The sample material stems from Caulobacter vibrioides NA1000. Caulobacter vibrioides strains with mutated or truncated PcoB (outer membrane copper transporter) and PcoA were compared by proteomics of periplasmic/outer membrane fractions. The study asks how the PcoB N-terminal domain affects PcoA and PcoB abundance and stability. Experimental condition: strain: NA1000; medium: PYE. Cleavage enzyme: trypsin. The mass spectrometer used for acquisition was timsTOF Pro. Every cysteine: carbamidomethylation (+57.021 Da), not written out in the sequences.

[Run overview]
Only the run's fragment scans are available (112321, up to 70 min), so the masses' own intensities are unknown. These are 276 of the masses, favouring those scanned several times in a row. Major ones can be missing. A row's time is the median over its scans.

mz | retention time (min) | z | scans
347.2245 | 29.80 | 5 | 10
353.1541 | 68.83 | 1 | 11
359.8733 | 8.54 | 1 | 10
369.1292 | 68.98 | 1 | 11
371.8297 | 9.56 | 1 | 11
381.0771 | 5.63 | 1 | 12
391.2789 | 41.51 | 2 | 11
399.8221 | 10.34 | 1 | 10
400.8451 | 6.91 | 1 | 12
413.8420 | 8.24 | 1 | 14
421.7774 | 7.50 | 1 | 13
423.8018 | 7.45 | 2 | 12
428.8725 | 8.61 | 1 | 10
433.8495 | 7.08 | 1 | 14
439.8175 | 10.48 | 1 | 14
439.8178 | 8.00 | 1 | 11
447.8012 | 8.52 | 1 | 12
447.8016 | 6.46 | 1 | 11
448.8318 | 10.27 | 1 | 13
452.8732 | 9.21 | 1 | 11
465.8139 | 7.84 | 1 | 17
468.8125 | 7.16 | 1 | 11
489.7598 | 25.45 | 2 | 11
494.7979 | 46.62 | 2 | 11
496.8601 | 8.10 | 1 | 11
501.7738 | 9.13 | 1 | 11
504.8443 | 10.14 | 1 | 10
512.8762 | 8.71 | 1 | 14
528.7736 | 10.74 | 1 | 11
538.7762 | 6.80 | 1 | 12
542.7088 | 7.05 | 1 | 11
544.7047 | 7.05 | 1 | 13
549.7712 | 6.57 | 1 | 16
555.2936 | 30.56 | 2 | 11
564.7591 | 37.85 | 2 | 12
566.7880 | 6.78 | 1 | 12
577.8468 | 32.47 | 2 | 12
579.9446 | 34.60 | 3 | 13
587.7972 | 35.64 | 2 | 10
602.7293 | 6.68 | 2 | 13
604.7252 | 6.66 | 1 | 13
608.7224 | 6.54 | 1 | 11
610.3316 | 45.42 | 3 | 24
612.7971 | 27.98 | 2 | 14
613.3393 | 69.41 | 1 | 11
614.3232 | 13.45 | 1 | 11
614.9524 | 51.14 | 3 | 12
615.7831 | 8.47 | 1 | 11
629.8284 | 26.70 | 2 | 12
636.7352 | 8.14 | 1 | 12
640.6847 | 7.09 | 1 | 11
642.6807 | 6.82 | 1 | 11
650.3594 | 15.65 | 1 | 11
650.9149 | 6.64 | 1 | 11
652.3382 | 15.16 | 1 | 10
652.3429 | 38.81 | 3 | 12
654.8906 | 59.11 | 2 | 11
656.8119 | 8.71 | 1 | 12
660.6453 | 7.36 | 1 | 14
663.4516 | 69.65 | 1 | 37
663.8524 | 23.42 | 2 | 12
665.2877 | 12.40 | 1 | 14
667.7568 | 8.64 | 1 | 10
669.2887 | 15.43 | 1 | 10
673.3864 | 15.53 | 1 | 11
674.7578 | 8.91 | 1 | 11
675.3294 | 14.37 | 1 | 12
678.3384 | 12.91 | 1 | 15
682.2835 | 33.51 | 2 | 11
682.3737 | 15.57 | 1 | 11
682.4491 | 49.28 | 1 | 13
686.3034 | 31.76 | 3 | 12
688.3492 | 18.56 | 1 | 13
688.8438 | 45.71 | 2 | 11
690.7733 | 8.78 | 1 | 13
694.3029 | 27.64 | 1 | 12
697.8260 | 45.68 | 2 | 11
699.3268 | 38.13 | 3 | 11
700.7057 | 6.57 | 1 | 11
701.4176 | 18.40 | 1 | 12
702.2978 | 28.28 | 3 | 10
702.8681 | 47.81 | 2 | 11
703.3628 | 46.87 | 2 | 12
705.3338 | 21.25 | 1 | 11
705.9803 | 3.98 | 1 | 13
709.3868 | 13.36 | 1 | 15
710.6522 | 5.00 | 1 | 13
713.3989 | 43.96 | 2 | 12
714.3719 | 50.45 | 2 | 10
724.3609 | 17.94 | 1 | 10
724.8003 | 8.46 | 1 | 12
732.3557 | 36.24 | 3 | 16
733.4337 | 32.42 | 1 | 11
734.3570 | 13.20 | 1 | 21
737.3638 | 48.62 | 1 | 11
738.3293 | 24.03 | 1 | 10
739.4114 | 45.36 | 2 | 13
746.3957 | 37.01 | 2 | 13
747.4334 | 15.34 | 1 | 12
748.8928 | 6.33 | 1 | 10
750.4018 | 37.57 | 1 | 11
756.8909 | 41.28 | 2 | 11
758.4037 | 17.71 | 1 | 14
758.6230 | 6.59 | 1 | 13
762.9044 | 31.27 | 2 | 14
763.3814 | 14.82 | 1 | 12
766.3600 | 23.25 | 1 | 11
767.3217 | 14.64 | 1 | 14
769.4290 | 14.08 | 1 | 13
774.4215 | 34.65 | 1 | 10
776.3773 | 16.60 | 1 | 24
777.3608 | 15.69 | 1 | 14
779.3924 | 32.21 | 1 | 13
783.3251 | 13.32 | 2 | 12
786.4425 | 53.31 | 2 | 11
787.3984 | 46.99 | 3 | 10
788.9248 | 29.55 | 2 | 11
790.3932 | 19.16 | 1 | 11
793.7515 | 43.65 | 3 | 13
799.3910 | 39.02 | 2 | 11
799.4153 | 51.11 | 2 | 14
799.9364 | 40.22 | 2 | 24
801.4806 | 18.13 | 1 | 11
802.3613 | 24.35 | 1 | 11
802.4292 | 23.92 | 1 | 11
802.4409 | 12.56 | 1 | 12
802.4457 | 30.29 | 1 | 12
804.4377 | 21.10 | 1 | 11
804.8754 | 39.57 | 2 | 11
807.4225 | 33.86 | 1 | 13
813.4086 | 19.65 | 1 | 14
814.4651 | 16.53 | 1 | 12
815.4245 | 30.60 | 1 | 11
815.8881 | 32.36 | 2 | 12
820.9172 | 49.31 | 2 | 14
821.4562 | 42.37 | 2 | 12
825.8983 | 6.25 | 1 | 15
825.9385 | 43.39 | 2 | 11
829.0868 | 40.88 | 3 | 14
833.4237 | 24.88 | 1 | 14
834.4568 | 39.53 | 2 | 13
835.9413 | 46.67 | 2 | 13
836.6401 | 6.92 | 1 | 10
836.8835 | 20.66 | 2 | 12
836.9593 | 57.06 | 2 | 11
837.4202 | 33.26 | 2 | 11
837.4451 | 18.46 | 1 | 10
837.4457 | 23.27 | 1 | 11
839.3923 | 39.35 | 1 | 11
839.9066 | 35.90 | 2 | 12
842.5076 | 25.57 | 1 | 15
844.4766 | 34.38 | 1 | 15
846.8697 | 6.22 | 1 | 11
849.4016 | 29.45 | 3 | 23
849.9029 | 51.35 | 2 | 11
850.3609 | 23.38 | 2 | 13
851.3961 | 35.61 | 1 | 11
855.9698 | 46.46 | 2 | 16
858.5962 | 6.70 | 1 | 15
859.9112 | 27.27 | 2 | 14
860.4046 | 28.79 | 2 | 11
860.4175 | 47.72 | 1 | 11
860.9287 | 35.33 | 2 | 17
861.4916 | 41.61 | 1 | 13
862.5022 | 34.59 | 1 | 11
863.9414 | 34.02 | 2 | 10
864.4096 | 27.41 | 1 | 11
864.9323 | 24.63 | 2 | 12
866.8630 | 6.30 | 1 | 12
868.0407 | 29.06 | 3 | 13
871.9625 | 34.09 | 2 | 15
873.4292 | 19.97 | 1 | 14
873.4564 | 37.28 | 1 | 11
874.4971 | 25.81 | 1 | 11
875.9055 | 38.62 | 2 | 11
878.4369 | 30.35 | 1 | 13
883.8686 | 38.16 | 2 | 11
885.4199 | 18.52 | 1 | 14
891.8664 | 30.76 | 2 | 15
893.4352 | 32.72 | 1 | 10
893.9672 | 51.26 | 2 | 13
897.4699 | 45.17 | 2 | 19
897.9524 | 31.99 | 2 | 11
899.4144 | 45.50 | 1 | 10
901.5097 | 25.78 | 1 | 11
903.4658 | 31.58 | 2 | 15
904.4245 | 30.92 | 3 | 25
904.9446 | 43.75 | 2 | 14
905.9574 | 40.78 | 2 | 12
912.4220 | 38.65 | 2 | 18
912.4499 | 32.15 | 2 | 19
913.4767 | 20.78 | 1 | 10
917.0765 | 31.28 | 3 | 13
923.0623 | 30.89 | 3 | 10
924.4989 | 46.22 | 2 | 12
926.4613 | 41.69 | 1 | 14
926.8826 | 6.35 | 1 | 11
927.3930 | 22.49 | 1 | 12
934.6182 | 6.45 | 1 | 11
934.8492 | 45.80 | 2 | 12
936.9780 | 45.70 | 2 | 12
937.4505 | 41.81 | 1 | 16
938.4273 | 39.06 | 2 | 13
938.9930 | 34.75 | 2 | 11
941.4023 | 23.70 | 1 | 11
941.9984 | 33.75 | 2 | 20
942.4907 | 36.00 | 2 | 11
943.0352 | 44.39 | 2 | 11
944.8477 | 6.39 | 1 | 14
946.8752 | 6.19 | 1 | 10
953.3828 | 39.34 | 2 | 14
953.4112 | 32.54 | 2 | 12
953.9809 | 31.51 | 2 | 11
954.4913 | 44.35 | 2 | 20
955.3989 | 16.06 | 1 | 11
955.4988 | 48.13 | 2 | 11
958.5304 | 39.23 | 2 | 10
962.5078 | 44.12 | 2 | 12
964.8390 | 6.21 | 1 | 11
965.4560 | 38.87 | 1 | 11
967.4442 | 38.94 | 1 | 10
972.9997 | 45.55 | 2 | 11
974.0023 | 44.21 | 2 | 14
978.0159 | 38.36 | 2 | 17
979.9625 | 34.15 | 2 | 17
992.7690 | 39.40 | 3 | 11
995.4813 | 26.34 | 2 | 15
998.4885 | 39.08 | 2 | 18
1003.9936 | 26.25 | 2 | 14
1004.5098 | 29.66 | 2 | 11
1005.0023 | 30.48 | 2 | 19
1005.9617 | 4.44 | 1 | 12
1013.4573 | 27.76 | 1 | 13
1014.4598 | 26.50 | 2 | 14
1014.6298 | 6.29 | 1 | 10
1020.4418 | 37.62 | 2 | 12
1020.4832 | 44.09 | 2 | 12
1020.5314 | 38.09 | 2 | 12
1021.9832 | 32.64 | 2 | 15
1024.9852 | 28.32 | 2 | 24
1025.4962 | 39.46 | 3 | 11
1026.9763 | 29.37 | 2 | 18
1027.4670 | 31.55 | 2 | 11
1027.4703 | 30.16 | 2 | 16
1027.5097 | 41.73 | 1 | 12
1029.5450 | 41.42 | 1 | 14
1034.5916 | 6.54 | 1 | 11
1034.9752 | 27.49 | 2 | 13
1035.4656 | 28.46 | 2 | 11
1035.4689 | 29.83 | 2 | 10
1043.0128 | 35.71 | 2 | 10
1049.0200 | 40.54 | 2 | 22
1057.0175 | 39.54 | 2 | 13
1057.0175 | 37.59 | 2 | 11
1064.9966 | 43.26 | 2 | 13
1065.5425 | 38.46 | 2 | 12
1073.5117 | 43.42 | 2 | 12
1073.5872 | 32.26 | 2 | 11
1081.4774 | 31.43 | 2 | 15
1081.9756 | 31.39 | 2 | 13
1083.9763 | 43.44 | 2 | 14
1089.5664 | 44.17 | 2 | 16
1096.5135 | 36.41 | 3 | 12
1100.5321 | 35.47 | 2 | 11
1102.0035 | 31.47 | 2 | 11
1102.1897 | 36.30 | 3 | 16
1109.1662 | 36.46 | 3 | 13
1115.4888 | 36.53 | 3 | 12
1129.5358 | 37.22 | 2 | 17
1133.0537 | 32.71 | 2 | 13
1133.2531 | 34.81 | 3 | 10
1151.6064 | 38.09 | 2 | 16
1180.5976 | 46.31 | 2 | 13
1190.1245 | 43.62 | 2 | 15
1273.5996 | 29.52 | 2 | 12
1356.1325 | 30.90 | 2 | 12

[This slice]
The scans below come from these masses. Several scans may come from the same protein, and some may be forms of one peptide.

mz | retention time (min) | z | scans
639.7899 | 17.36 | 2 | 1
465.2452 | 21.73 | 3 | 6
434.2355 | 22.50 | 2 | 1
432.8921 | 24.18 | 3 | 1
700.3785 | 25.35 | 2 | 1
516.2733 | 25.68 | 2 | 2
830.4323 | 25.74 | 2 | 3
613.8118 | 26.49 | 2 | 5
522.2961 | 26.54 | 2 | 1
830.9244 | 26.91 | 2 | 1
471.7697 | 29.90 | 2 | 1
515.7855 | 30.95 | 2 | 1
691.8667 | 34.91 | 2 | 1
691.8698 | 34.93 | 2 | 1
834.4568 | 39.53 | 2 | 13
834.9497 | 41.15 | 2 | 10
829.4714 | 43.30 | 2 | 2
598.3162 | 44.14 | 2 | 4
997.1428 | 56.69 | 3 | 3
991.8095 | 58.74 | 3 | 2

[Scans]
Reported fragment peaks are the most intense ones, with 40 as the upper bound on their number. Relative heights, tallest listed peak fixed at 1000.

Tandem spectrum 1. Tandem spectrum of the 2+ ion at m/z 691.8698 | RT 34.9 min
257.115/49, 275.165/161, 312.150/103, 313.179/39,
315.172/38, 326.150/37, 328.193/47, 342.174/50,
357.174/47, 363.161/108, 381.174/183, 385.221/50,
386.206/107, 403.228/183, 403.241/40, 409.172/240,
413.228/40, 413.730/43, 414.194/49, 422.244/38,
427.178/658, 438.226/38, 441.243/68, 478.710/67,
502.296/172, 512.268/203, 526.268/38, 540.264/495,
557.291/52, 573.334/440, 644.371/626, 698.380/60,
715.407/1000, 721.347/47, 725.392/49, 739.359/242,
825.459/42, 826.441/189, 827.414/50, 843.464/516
Fragment matches:
b3: 312.150
internal QAAA: 342.174
internal DLQ: 357.174
y4-18: 385.221
y4: 403.228
b4-18: 409.172
b4: 427.178
y5: 502.296
a5: 512.268
b5: 540.264
y6: 573.334
y7: 644.371
y8-17: 698.380
y8: 715.407
b7-18: 721.347
b7: 739.359
y9-17: 826.441
y9: 843.464
Candidate sequences:
#1 [Gln->pyro-Glu]-QISDLQAAAVQGAK: 0.99
Source protein: Inositol ABC transporter, periplasmic inositol-binding protein IbpA (ibpA, A0A0H3C834)

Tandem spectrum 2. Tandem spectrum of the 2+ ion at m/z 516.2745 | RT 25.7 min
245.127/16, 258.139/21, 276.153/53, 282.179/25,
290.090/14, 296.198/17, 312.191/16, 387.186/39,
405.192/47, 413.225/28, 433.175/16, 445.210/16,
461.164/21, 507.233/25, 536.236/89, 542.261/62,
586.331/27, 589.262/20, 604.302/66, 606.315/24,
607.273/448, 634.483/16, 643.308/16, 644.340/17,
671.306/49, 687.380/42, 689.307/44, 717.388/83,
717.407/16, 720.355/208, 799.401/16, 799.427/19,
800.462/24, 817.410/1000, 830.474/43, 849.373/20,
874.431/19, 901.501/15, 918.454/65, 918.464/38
Fragment matches:
y2: 276.153
internal PIA: 282.179
b3: 312.191
y3-18: 387.186
y3: 405.192
internal IAME: 445.210
internal AMEE: 461.164
y4: 536.236
internal PIAME: 542.261
y5-18: 589.262
y5: 607.273
internal PIAMEE: 671.306
y6: 720.355
y7-18: 799.401
y7: 817.410
y8: 918.464
Candidate sequences:
#1 ITPIAMEEK: 0.99
Source protein: Elongation factor Tu (tufA, Q99QM0)

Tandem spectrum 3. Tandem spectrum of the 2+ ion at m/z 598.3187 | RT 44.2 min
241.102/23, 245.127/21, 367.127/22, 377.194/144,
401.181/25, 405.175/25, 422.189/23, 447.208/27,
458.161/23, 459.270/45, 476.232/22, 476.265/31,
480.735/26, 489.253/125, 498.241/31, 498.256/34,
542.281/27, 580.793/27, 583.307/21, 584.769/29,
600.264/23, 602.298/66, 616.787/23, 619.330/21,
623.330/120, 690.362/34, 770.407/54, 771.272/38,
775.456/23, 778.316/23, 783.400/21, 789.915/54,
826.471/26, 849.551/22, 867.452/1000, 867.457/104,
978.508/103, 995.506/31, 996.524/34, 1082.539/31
Fragment matches:
y3: 377.194
y4: 476.265
y8^2: 498.256
y5: 623.330
y6: 770.407
y7: 867.457
y8: 995.506
y9: 1082.539
Candidate sequences:
#1 LSQPFFVAMR: 0.99
Source protein: Inositol ABC transporter, periplasmic inositol-binding protein IbpA (ibpA, A0A0H3C834)

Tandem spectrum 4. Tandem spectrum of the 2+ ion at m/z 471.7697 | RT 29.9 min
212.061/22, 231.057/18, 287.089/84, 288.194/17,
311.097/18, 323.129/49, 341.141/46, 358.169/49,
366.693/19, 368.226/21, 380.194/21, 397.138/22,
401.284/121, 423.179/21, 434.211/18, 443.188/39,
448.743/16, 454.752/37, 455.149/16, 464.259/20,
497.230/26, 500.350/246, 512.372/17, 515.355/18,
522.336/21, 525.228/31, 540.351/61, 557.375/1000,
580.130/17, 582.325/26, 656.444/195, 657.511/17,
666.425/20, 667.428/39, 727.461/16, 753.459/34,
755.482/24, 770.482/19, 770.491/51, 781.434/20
Fragment matches:
y3: 401.284
b5: 443.188
y4: 500.350
b6-17: 525.228
y5-17: 540.351
y5: 557.375
y6: 656.444
y7-17: 753.459
y7: 770.491
Candidate sequences:
#1 GDNVGVLLR: 0.99
Source protein: Elongation factor Tu (tufA, Q99QM0)

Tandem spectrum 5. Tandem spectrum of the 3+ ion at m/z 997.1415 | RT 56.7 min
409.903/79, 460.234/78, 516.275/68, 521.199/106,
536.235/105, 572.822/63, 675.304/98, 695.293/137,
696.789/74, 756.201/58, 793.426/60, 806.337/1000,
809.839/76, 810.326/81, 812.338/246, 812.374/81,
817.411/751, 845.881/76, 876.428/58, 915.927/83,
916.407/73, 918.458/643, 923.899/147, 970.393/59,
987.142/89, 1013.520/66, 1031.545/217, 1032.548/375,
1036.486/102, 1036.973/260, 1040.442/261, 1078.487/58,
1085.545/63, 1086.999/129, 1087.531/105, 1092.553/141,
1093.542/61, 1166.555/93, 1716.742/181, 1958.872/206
Relative to scan 2, this peptide measures about 1957.87 Da heavier. Shared peaks include that scan's y4, y7 and y8.
Fragment matches:
y9^2: 516.275
y4: 536.235
y10^2: 572.822
b6: 675.304
b7: 806.337
y7: 817.411
y8: 918.458
y9-18: 1013.520
y9: 1031.545
y20^2: 1092.553
b16: 1716.742
b18: 1958.872
Candidate sequences:
#1 EGVEM[Oxidation]IMPGDNAELDVELITPIAMEEK: 0.75
#2 EGVEMIM[Oxidation]PGDNAELDVELITPIAMEEK: 0.10
Too few site-determining ions to place the modification firmly.
Source protein: Elongation factor Tu (tufA, Q99QM0)

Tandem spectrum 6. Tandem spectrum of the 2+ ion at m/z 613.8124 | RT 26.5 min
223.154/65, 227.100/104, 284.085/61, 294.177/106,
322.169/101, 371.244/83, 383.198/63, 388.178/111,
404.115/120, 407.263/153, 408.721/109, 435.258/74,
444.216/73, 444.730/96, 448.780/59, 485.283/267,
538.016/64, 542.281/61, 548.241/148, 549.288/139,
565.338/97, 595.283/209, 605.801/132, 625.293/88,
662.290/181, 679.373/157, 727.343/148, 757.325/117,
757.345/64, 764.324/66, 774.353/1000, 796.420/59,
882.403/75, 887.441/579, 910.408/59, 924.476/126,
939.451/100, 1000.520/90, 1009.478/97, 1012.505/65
Fragment matches:
y7^2: 408.721
b5: 548.241
y10-18^2: 549.288
y5: 565.338
b6: 662.290
y6: 679.373
b8: 910.408
b9: 1009.478
Candidate sequences:
#1 [Gln->pyro-Glu]-QIDAHNTFVAK: 0.99
Source protein: Flagellin FljJ (fljJ, P02969)

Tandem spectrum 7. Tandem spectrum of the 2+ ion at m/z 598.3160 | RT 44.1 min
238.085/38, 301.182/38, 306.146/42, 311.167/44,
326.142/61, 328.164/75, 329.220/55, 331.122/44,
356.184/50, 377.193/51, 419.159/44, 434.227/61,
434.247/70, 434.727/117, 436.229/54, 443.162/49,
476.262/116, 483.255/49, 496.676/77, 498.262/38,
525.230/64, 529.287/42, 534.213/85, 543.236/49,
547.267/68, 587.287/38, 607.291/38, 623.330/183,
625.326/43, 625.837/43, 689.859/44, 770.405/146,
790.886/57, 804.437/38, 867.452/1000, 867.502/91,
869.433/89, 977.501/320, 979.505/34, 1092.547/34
The same precursor as scan 3 and at about the same time. Recurring here: scan 3's y3, y4, y5, y6, y7 and y8^2.
Fragment matches:
a3: 301.182
b3-18: 311.167
y3: 377.193
y7^2: 434.227
y4: 476.262
y8^2: 498.262
y5: 623.330
y6: 770.405
y7: 867.452
Candidate sequences:
#1 LSQPFFVAMR: 0.99
Source protein: Inositol ABC transporter, periplasmic inositol-binding protein IbpA (ibpA, A0A0H3C834)

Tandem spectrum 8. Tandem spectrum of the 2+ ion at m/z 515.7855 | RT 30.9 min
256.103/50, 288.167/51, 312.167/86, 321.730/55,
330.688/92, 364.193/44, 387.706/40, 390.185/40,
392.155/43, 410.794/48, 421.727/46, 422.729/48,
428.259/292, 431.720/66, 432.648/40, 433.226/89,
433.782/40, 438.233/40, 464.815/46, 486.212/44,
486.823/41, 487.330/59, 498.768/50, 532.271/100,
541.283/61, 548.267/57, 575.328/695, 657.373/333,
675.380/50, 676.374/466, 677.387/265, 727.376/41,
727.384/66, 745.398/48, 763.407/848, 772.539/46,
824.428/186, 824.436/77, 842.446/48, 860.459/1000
Fragment matches:
y5^2: 288.167
y3-17: 312.167
y8-18^2: 421.727
y4: 428.259
b5-18: 438.233
internal PSTFV: 532.271
y5: 575.328
y6: 676.374
y7-18: 745.398
y7: 763.407
y8-18: 842.446
y8: 860.459
Candidate sequences:
#1 GLPSTFVPGR: 0.99
Source protein: 7-cyano-7-deazaguanine synthase (queC, B8H3X3)

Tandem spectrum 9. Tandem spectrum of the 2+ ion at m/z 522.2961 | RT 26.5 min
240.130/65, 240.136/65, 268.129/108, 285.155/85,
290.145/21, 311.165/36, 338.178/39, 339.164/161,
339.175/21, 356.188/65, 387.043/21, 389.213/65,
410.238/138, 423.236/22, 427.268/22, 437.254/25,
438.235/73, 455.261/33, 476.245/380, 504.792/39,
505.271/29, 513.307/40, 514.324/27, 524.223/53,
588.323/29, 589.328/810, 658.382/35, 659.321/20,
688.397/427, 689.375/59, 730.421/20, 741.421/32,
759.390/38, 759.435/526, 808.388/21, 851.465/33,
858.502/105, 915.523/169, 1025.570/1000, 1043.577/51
Fragment matches:
b3-17: 268.129
b3: 285.155
y2: 290.145
b4-18: 338.178
b4-17: 339.164
b4: 356.188
y3: 389.213
a5: 427.268
b5-18: 437.254
b5-17: 438.235
b5: 455.261
y4: 476.245
y5: 589.328
y6: 688.397
y7-18: 741.421
y7: 759.435
b9-18: 851.465
y8: 858.502
y9: 915.523
parent: 1043.577
Candidate sequences:
#1 QGVAVISVDR: 0.99
Source protein: Inositol ABC transporter, periplasmic inositol-binding protein IbpA (ibpA, A0A0H3C834)

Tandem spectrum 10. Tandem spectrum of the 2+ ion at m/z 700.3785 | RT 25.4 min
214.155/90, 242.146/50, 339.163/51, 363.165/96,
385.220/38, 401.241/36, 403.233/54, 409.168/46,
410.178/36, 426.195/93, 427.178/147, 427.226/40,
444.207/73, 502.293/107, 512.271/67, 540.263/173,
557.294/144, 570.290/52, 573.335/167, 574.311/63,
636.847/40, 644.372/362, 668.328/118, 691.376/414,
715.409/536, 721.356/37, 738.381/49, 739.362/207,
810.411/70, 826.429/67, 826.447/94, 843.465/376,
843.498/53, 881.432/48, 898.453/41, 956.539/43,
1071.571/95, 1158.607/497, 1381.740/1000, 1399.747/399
Compared with scan 1, the neutral mass is about 17.02 Da heavier. Recurring here: scan 1's y4, y5, y6, y7, y8 and y9. Moved by the same mass: scan 1's b4 to 444.207, b5 to 557.294.
Fragment matches:
a2: 214.155
b2: 242.146
y4-18: 385.220
y4: 403.233
b4-18: 426.195
b4-17: 427.178
b4: 444.207
y5: 502.293
b5-17: 540.263
b5: 557.294
y6: 573.335
y7: 644.372
b6-17: 668.328
parent-18^2: 691.376
y8: 715.409
b7-18: 738.381
b7-17: 739.362
b8-17: 810.411
y9-17: 826.447
y9: 843.465
b9-17: 881.432
b9: 898.453
y10: 956.539
y11: 1071.571
y12: 1158.607
parent: 1399.747
Candidate sequences:
#1 QISDLQAAAVQGAK: 0.99
Source protein: Inositol ABC transporter, periplasmic inositol-binding protein IbpA (ibpA, A0A0H3C834)

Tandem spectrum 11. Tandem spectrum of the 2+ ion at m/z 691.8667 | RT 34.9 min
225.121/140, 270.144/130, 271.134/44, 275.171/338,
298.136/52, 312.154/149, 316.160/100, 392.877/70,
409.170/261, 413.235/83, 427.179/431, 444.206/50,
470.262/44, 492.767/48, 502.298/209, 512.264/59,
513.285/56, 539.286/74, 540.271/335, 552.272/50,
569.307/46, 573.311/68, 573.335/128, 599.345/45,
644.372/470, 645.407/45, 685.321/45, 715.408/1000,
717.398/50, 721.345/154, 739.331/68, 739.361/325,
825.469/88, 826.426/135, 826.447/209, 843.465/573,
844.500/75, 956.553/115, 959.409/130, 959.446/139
The same precursor as scan 1 and at about the same time. Shared peaks include scan 1's b4, b5, b7, y5, y6, y7, y8 and y9.
Fragment matches:
b2: 225.121
y3: 275.171
b3: 312.154
b4-18: 409.170
b4: 427.179
internal SDLQ: 444.206
y10-17^2: 470.262
y5: 502.298
b5: 540.271
y6: 573.335
y7: 644.372
y8: 715.408
b7-18: 721.345
b7: 739.361
y9-17: 826.447
y9: 843.465
y10: 956.553
Candidate sequences:
#1 [Gln->pyro-Glu]-QISDLQAAAVQGAK: 0.99
Source protein: Inositol ABC transporter, periplasmic inositol-binding protein IbpA (ibpA, A0A0H3C834)

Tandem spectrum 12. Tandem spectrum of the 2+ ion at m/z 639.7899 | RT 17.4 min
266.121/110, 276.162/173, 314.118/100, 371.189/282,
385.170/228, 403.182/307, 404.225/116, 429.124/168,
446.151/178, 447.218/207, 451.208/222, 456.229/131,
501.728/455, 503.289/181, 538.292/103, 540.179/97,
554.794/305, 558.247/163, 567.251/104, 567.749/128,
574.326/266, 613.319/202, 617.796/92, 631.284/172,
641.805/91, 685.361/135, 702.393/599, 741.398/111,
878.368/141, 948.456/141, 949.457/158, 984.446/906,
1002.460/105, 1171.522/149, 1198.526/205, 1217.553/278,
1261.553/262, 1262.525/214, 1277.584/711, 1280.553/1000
Fragment matches:
y2: 276.162
y3: 404.225
b4-17: 429.124
b4: 446.151
y4: 503.289
y5: 574.326
parent-17^2: 631.284
y6-17: 685.361
y6: 702.393
y8: 948.456
y8 13C: 949.457
Candidate sequences:
#1 TNDDMQAVQTR: 0.99
Source protein: Flagellin FljJ (fljJ, P02969)

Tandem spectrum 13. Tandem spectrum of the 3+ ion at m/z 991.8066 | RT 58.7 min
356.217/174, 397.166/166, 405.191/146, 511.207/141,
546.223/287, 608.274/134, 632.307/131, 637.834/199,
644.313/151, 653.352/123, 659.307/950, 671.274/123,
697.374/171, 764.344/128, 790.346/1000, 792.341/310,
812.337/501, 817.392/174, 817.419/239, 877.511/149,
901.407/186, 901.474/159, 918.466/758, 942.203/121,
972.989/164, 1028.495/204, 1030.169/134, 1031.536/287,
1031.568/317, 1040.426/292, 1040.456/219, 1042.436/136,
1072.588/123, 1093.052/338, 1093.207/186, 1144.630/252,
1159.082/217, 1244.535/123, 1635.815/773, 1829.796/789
Compared with scan 2, this peptide measures about 1941.86 Da heavier. Shared peaks include that scan's y3, y7 and y8.
Fragment matches:
internal ELI: 356.217
b4-18: 397.166
y3: 405.191
b5: 546.223
b6: 659.307
b7: 790.346
y7: 817.419
y8: 918.466
y9: 1031.536
y10: 1144.630
b12: 1244.535
b17: 1829.796
Candidate sequences:
#1 EGVEMIMPGDNAELDVELITPIAMEEK: 0.90
Source protein: Elongation factor Tu (tufA, Q99QM0)

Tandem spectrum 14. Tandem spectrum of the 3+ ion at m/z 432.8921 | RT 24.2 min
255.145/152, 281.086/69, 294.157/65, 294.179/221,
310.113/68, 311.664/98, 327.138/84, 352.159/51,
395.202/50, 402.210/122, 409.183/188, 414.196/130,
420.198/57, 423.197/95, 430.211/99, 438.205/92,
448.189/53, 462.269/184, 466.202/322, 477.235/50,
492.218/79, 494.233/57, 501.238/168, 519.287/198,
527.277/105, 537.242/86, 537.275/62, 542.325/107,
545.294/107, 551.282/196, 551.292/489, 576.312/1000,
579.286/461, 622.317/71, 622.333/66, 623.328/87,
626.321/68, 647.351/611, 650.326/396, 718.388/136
Fragment matches:
b3: 294.157
y2: 294.179
internal HDG: 310.113
internal VHD: 352.159
b4: 409.183
internal HDGL: 423.197
b5-18: 448.189
y4: 462.269
b5: 466.202
y5: 519.287
a6: 551.292
y6: 576.312
b6: 579.286
a7: 622.333
y7: 647.351
b7: 650.326
y8: 718.388
Candidate sequences:
#1 GVHDGLAAGGPAFK: 0.99
Source protein: Inositol ABC transporter, periplasmic inositol-binding protein IbpA (ibpA, A0A0H3C834)

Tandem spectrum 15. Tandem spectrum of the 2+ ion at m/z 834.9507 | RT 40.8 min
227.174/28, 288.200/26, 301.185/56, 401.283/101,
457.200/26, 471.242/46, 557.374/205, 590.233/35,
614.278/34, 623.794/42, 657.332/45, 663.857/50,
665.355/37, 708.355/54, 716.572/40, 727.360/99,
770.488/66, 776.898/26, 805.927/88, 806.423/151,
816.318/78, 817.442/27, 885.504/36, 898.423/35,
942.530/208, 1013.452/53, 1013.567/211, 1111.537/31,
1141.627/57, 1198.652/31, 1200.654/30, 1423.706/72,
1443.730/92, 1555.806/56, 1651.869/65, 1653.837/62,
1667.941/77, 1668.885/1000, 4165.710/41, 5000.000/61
Relative to scan 4, this peptide measures about 726.36 Da heavier. The peaks in common include scan 4's y3, y5 and y7.
Fragment matches:
b2: 227.174
y2: 288.200
y3: 401.283
b4: 471.242
y5: 557.374
b7: 727.360
y7: 770.488
y8: 885.504
y9: 942.530
b10: 1013.452
y10: 1013.567
y11: 1141.627
y12: 1198.652
y15: 1555.806
parent: 1668.885
Candidate sequences:
#1 LLDQ[Deamidated]GQAGDNVGVLLR: 0.60
#2 LLDQGQAGDNVGVLLR picked at isotope +1: 0.25
Deamidation and a 13C precursor both add about 1 Da.
Source protein: Elongation factor Tu (tufA, Q99QM0), if the peptide is right

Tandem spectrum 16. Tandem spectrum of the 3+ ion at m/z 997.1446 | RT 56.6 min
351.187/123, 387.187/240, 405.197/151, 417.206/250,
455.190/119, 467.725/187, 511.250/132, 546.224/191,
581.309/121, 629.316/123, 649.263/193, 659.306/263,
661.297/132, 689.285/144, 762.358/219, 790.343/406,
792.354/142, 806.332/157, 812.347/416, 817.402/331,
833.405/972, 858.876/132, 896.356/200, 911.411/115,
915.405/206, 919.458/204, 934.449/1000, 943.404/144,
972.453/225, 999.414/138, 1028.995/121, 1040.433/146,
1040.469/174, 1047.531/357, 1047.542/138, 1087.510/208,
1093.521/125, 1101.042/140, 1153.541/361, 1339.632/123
Compared with scan 13, the neutral mass is about 16.01 Da heavier. The peaks in common include that scan's b5, b6, b7 and y3. Moved by the same mass: scan 13's y9 to 1047.542.
Fragment matches:
y3-18: 387.187
y3: 405.197
y7^2: 417.206
internal PGDNA: 455.190
y8^2: 467.725
b5: 546.224
b6: 659.306
b7: 790.343
y7: 833.405
y8: 934.449
y9: 1047.542
Candidate sequences:
#1 EGVEMIMPGDNAELDVELITPIAM[Oxidation]EEK: 0.90
Source protein: Elongation factor Tu (tufA, Q99QM0)

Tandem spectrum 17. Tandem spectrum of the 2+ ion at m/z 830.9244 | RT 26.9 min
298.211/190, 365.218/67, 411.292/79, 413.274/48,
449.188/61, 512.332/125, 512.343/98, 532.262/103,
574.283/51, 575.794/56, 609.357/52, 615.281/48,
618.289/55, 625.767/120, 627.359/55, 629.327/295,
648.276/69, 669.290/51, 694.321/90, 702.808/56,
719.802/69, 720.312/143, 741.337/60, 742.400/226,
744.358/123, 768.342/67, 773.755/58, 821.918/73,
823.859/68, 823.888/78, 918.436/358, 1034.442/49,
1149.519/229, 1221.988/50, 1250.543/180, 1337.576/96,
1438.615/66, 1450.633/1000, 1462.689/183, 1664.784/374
Fragment matches:
b3: 298.211
b4: 411.292
internal VVIT: 413.274
b5: 512.343
y5-17: 574.283
b6-18: 609.357
y12^2: 625.767
b6: 627.359
b7: 742.400
parent-18^2: 821.918
y11: 1149.519
y12: 1250.543
y14: 1462.689
Candidate sequences:
#1 VVVITN[Deamidated]DPGSSSSIER: 0.70
Source protein: Inositol ABC transporter, periplasmic inositol-binding protein IbpA (ibpA, A0A0H3C834), if the peptide is right

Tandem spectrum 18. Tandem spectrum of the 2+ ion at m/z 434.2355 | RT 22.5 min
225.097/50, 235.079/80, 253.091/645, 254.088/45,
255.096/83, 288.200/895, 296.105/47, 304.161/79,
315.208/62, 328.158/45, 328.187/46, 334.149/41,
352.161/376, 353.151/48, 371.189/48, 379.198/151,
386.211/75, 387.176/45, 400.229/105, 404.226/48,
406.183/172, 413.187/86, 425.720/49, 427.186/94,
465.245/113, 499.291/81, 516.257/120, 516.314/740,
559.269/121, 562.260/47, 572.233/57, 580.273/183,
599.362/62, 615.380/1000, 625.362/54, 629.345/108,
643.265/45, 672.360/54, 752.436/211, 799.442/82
Fragment matches:
a2: 225.097
b2-18: 235.079
b2: 253.091
y2: 288.200
internal VLD: 328.187
b3-18: 334.149
b3: 352.161
y3-17: 386.211
parent-17^2: 425.720
b4: 465.245
y4-17: 499.291
y4: 516.314
b5-18: 562.260
b5: 580.273
y5: 615.380
y6: 752.436
Candidate sequences:
#1 DHVLDIR: 0.98
Source protein: 7-cyano-7-deazaguanine synthase (queC, B8H3X3)

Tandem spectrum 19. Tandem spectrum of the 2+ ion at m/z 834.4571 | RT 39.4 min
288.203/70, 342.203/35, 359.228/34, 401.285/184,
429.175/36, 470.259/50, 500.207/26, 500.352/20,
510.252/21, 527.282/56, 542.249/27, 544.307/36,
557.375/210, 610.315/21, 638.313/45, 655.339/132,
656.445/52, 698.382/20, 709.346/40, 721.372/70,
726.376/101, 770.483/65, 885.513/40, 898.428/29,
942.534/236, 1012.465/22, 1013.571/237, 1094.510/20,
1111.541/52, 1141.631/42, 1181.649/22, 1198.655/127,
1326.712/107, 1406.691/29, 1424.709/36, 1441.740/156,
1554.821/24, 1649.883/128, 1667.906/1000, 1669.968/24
Against scan 4, this peptide measures about 725.37 Da heavier. Recurring here: scan 4's y3, y4, y5, y6 and y7.
Fragment matches:
y2: 288.203
b3: 342.203
y3: 401.285
internal DQGQ: 429.175
b4: 470.259
y4: 500.352
b5-17: 510.252
b5: 527.282
y5: 557.375
b6-17: 638.313
b6: 655.339
y6: 656.445
a7: 698.382
b7-17: 709.346
y14^2: 721.372
b7: 726.376
y7: 770.483
y8: 885.513
b9: 898.428
y9: 942.534
b10: 1012.465
y10: 1013.571
b11-17: 1094.510
b11: 1111.541
y11: 1141.631
y12: 1198.655
y13: 1326.712
y14-17: 1424.709
y14: 1441.740
y15: 1554.821
parent: 1667.906
Candidate sequences:
#1 LLDQGQAGDNVGVLLR: 0.99
Source protein: Elongation factor Tu (tufA, Q99QM0)

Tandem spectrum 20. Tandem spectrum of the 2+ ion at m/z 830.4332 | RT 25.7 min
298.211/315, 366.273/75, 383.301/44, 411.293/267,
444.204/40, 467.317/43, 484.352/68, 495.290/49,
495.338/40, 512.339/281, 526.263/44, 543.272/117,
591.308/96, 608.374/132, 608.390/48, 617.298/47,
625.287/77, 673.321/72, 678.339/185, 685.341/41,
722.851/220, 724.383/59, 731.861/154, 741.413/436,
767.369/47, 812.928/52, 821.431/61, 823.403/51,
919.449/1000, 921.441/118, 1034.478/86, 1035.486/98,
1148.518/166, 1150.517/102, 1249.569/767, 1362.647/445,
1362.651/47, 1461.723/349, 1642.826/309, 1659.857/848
Fragment matches:
b3: 298.211
a4: 383.301
b4: 411.293
a5: 484.352
b5: 512.339
y5: 591.308
b6-18: 608.374
y12^2: 625.287
y13-17^2: 673.321
y6: 678.339
y14-17^2: 722.851
b7-17: 724.383
b7: 741.413
parent-18^2: 821.431
y9: 919.449
y10: 1034.478
y10 13C: 1035.486
y11: 1148.518
y12: 1249.569
y13: 1362.651
y14: 1461.723
parent: 1659.857
Candidate sequences:
#1 VVVITNDPGSSSSIER: 0.99
Source protein: Inositol ABC transporter, periplasmic inositol-binding protein IbpA (ibpA, A0A0H3C834)

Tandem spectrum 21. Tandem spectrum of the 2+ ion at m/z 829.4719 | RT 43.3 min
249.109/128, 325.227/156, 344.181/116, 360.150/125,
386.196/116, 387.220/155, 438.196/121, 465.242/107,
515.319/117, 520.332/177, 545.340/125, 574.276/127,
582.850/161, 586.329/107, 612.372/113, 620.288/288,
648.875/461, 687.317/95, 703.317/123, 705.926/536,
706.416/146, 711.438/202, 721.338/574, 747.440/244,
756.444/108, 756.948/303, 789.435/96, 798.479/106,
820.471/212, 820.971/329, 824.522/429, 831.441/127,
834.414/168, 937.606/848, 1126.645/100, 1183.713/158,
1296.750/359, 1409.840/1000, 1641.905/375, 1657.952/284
Fragment matches:
y2: 249.109
y3-18: 344.181
internal TSGN: 360.150
b4: 387.220
b5: 515.319
b12-18^2: 582.850
b6: 612.372
y6: 620.288
b13^2: 648.875
y7-18: 703.317
b7: 711.438
y7: 721.338
b15-17^2: 747.440
parent-18^2: 820.471
parent-17^2: 820.971
b8: 824.522
y8: 834.414
b9: 937.606
b13: 1296.750
b14: 1409.840
Candidate sequences:
#1 SVSLKPVLITSGNLTE: 0.99
Source protein: Inositol ABC transporter, periplasmic inositol-binding protein IbpA (ibpA, A0A0H3C834)

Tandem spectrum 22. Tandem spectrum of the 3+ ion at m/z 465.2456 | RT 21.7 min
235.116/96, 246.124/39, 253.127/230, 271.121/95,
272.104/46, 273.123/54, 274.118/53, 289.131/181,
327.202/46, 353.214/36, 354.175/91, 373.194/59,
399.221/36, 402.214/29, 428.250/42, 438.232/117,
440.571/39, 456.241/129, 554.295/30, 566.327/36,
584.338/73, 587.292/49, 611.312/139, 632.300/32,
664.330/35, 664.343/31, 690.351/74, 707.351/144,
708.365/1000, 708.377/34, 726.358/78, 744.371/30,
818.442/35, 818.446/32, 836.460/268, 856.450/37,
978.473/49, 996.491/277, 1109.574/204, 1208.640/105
Fragment matches:
y2-18: 235.116
y2: 253.127
internal CK: 289.131
y3: 354.175
internal SITP: 399.221
internal LCK: 402.214
internal PGSIT: 456.241
y5: 554.295
y6: 611.312
y7-18: 690.351
y7: 708.365
y8-18: 818.446
y8: 836.460
y9-18: 978.473
y9: 996.491
y10: 1109.574
y11: 1208.640
Candidate sequences:
#1 GQVLCKPGSITPH: 0.99
Source protein: Elongation factor Tu (tufA, Q99QM0)

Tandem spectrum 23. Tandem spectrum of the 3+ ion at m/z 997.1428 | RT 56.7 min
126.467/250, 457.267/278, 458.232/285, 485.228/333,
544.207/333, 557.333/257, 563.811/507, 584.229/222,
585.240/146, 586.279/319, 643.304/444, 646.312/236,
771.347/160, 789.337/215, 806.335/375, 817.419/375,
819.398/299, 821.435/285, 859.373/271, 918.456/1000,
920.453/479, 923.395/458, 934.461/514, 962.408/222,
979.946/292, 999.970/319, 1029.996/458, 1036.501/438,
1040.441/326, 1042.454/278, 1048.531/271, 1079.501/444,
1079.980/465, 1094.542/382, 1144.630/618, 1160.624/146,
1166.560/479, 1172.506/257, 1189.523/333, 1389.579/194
Relative to scan 13, this peptide measures about 16.01 Da heavier. Shared peaks include scan 13's y7, y8 and y10.
Fragment matches:
internal ELIT: 457.267
b5-18: 544.207
y10-18^2: 563.811
internal PGDNAE: 584.229
b7: 806.335
y7: 817.419
y8: 918.456
y10: 1144.630
b13: 1389.579
Candidate sequences:
#1 EGVEM[Oxidation]IMPGDNAELDVELITPIAMEEK: 0.55
Source protein: Elongation factor Tu (tufA, Q99QM0), if the peptide is right

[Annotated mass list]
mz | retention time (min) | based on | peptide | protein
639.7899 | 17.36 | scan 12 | TNDDMQAVQTR | fljJ
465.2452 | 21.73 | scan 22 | GQVLCKPGSITPH | tufA
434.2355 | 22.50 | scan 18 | DHVLDIR | queC
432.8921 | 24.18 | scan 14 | GVHDGLAAGGPAFK | ibpA
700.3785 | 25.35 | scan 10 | QISDLQAAAVQGAK | ibpA
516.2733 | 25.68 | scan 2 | ITPIAMEEK | tufA
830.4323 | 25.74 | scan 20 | VVVITNDPGSSSSIER | ibpA
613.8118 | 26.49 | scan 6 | [Gln->pyro-Glu]-QIDAHNTFVAK | fljJ
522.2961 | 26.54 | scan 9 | QGVAVISVDR | ibpA
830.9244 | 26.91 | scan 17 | VVVITN[Deamidated]DPGSSSSIER (uncertain) | ibpA, if the peptide is right
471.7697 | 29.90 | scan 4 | GDNVGVLLR | tufA
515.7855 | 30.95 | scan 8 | GLPSTFVPGR | queC
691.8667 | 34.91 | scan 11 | [Gln->pyro-Glu]-QISDLQAAAVQGAK | ibpA
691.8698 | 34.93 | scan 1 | [Gln->pyro-Glu]-QISDLQAAAVQGAK | ibpA
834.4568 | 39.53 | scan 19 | LLDQGQAGDNVGVLLR | tufA
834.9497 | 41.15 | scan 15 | LLDQ[Deamidated]GQAGDNVGVLLR (uncertain) | tufA, if the peptide is right
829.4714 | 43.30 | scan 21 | SVSLKPVLITSGNLTE | ibpA
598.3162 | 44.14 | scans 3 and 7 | LSQPFFVAMR | ibpA
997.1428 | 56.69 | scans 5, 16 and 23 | EGVEMIMPGDNAELDVELITPIAM[Oxidation]EEK | tufA
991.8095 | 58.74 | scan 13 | EGVEMIMPGDNAELDVELITPIAMEEK | tufA

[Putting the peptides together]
- Scans 1, 3, 7, 9, 10, 11, 14, 20 and 21: 6 peptides of Inositol ABC transporter, periplasmic inositol-binding protein IbpA (ibpA, A0A0H3C834). These scans cover residues 47-56, 82-95, 117-126, 163-178, 181-194 and 303-318 of its 326 residues. Scan 17 may belong here too.
- Scans 2, 4, 5, 13, 16, 19 and 22: 5 peptides of Elongation factor Tu (tufA, Q99QM0). These scans cover residues 267-282, 292-304 and 348-374 of its 396 residues. Scans 15 and 23 may belong here too.
- Scans 6 and 12: 2 peptides of Flagellin FljJ (fljJ, P02969). These scans cover residues 21-31 and 211-221 of its 276 residues.
- Scans 8 and 18: 2 peptides of 7-cyano-7-deazaguanine synthase (queC, B8H3X3). These scans cover residues 72-78 and 100-109 of its 242 residues.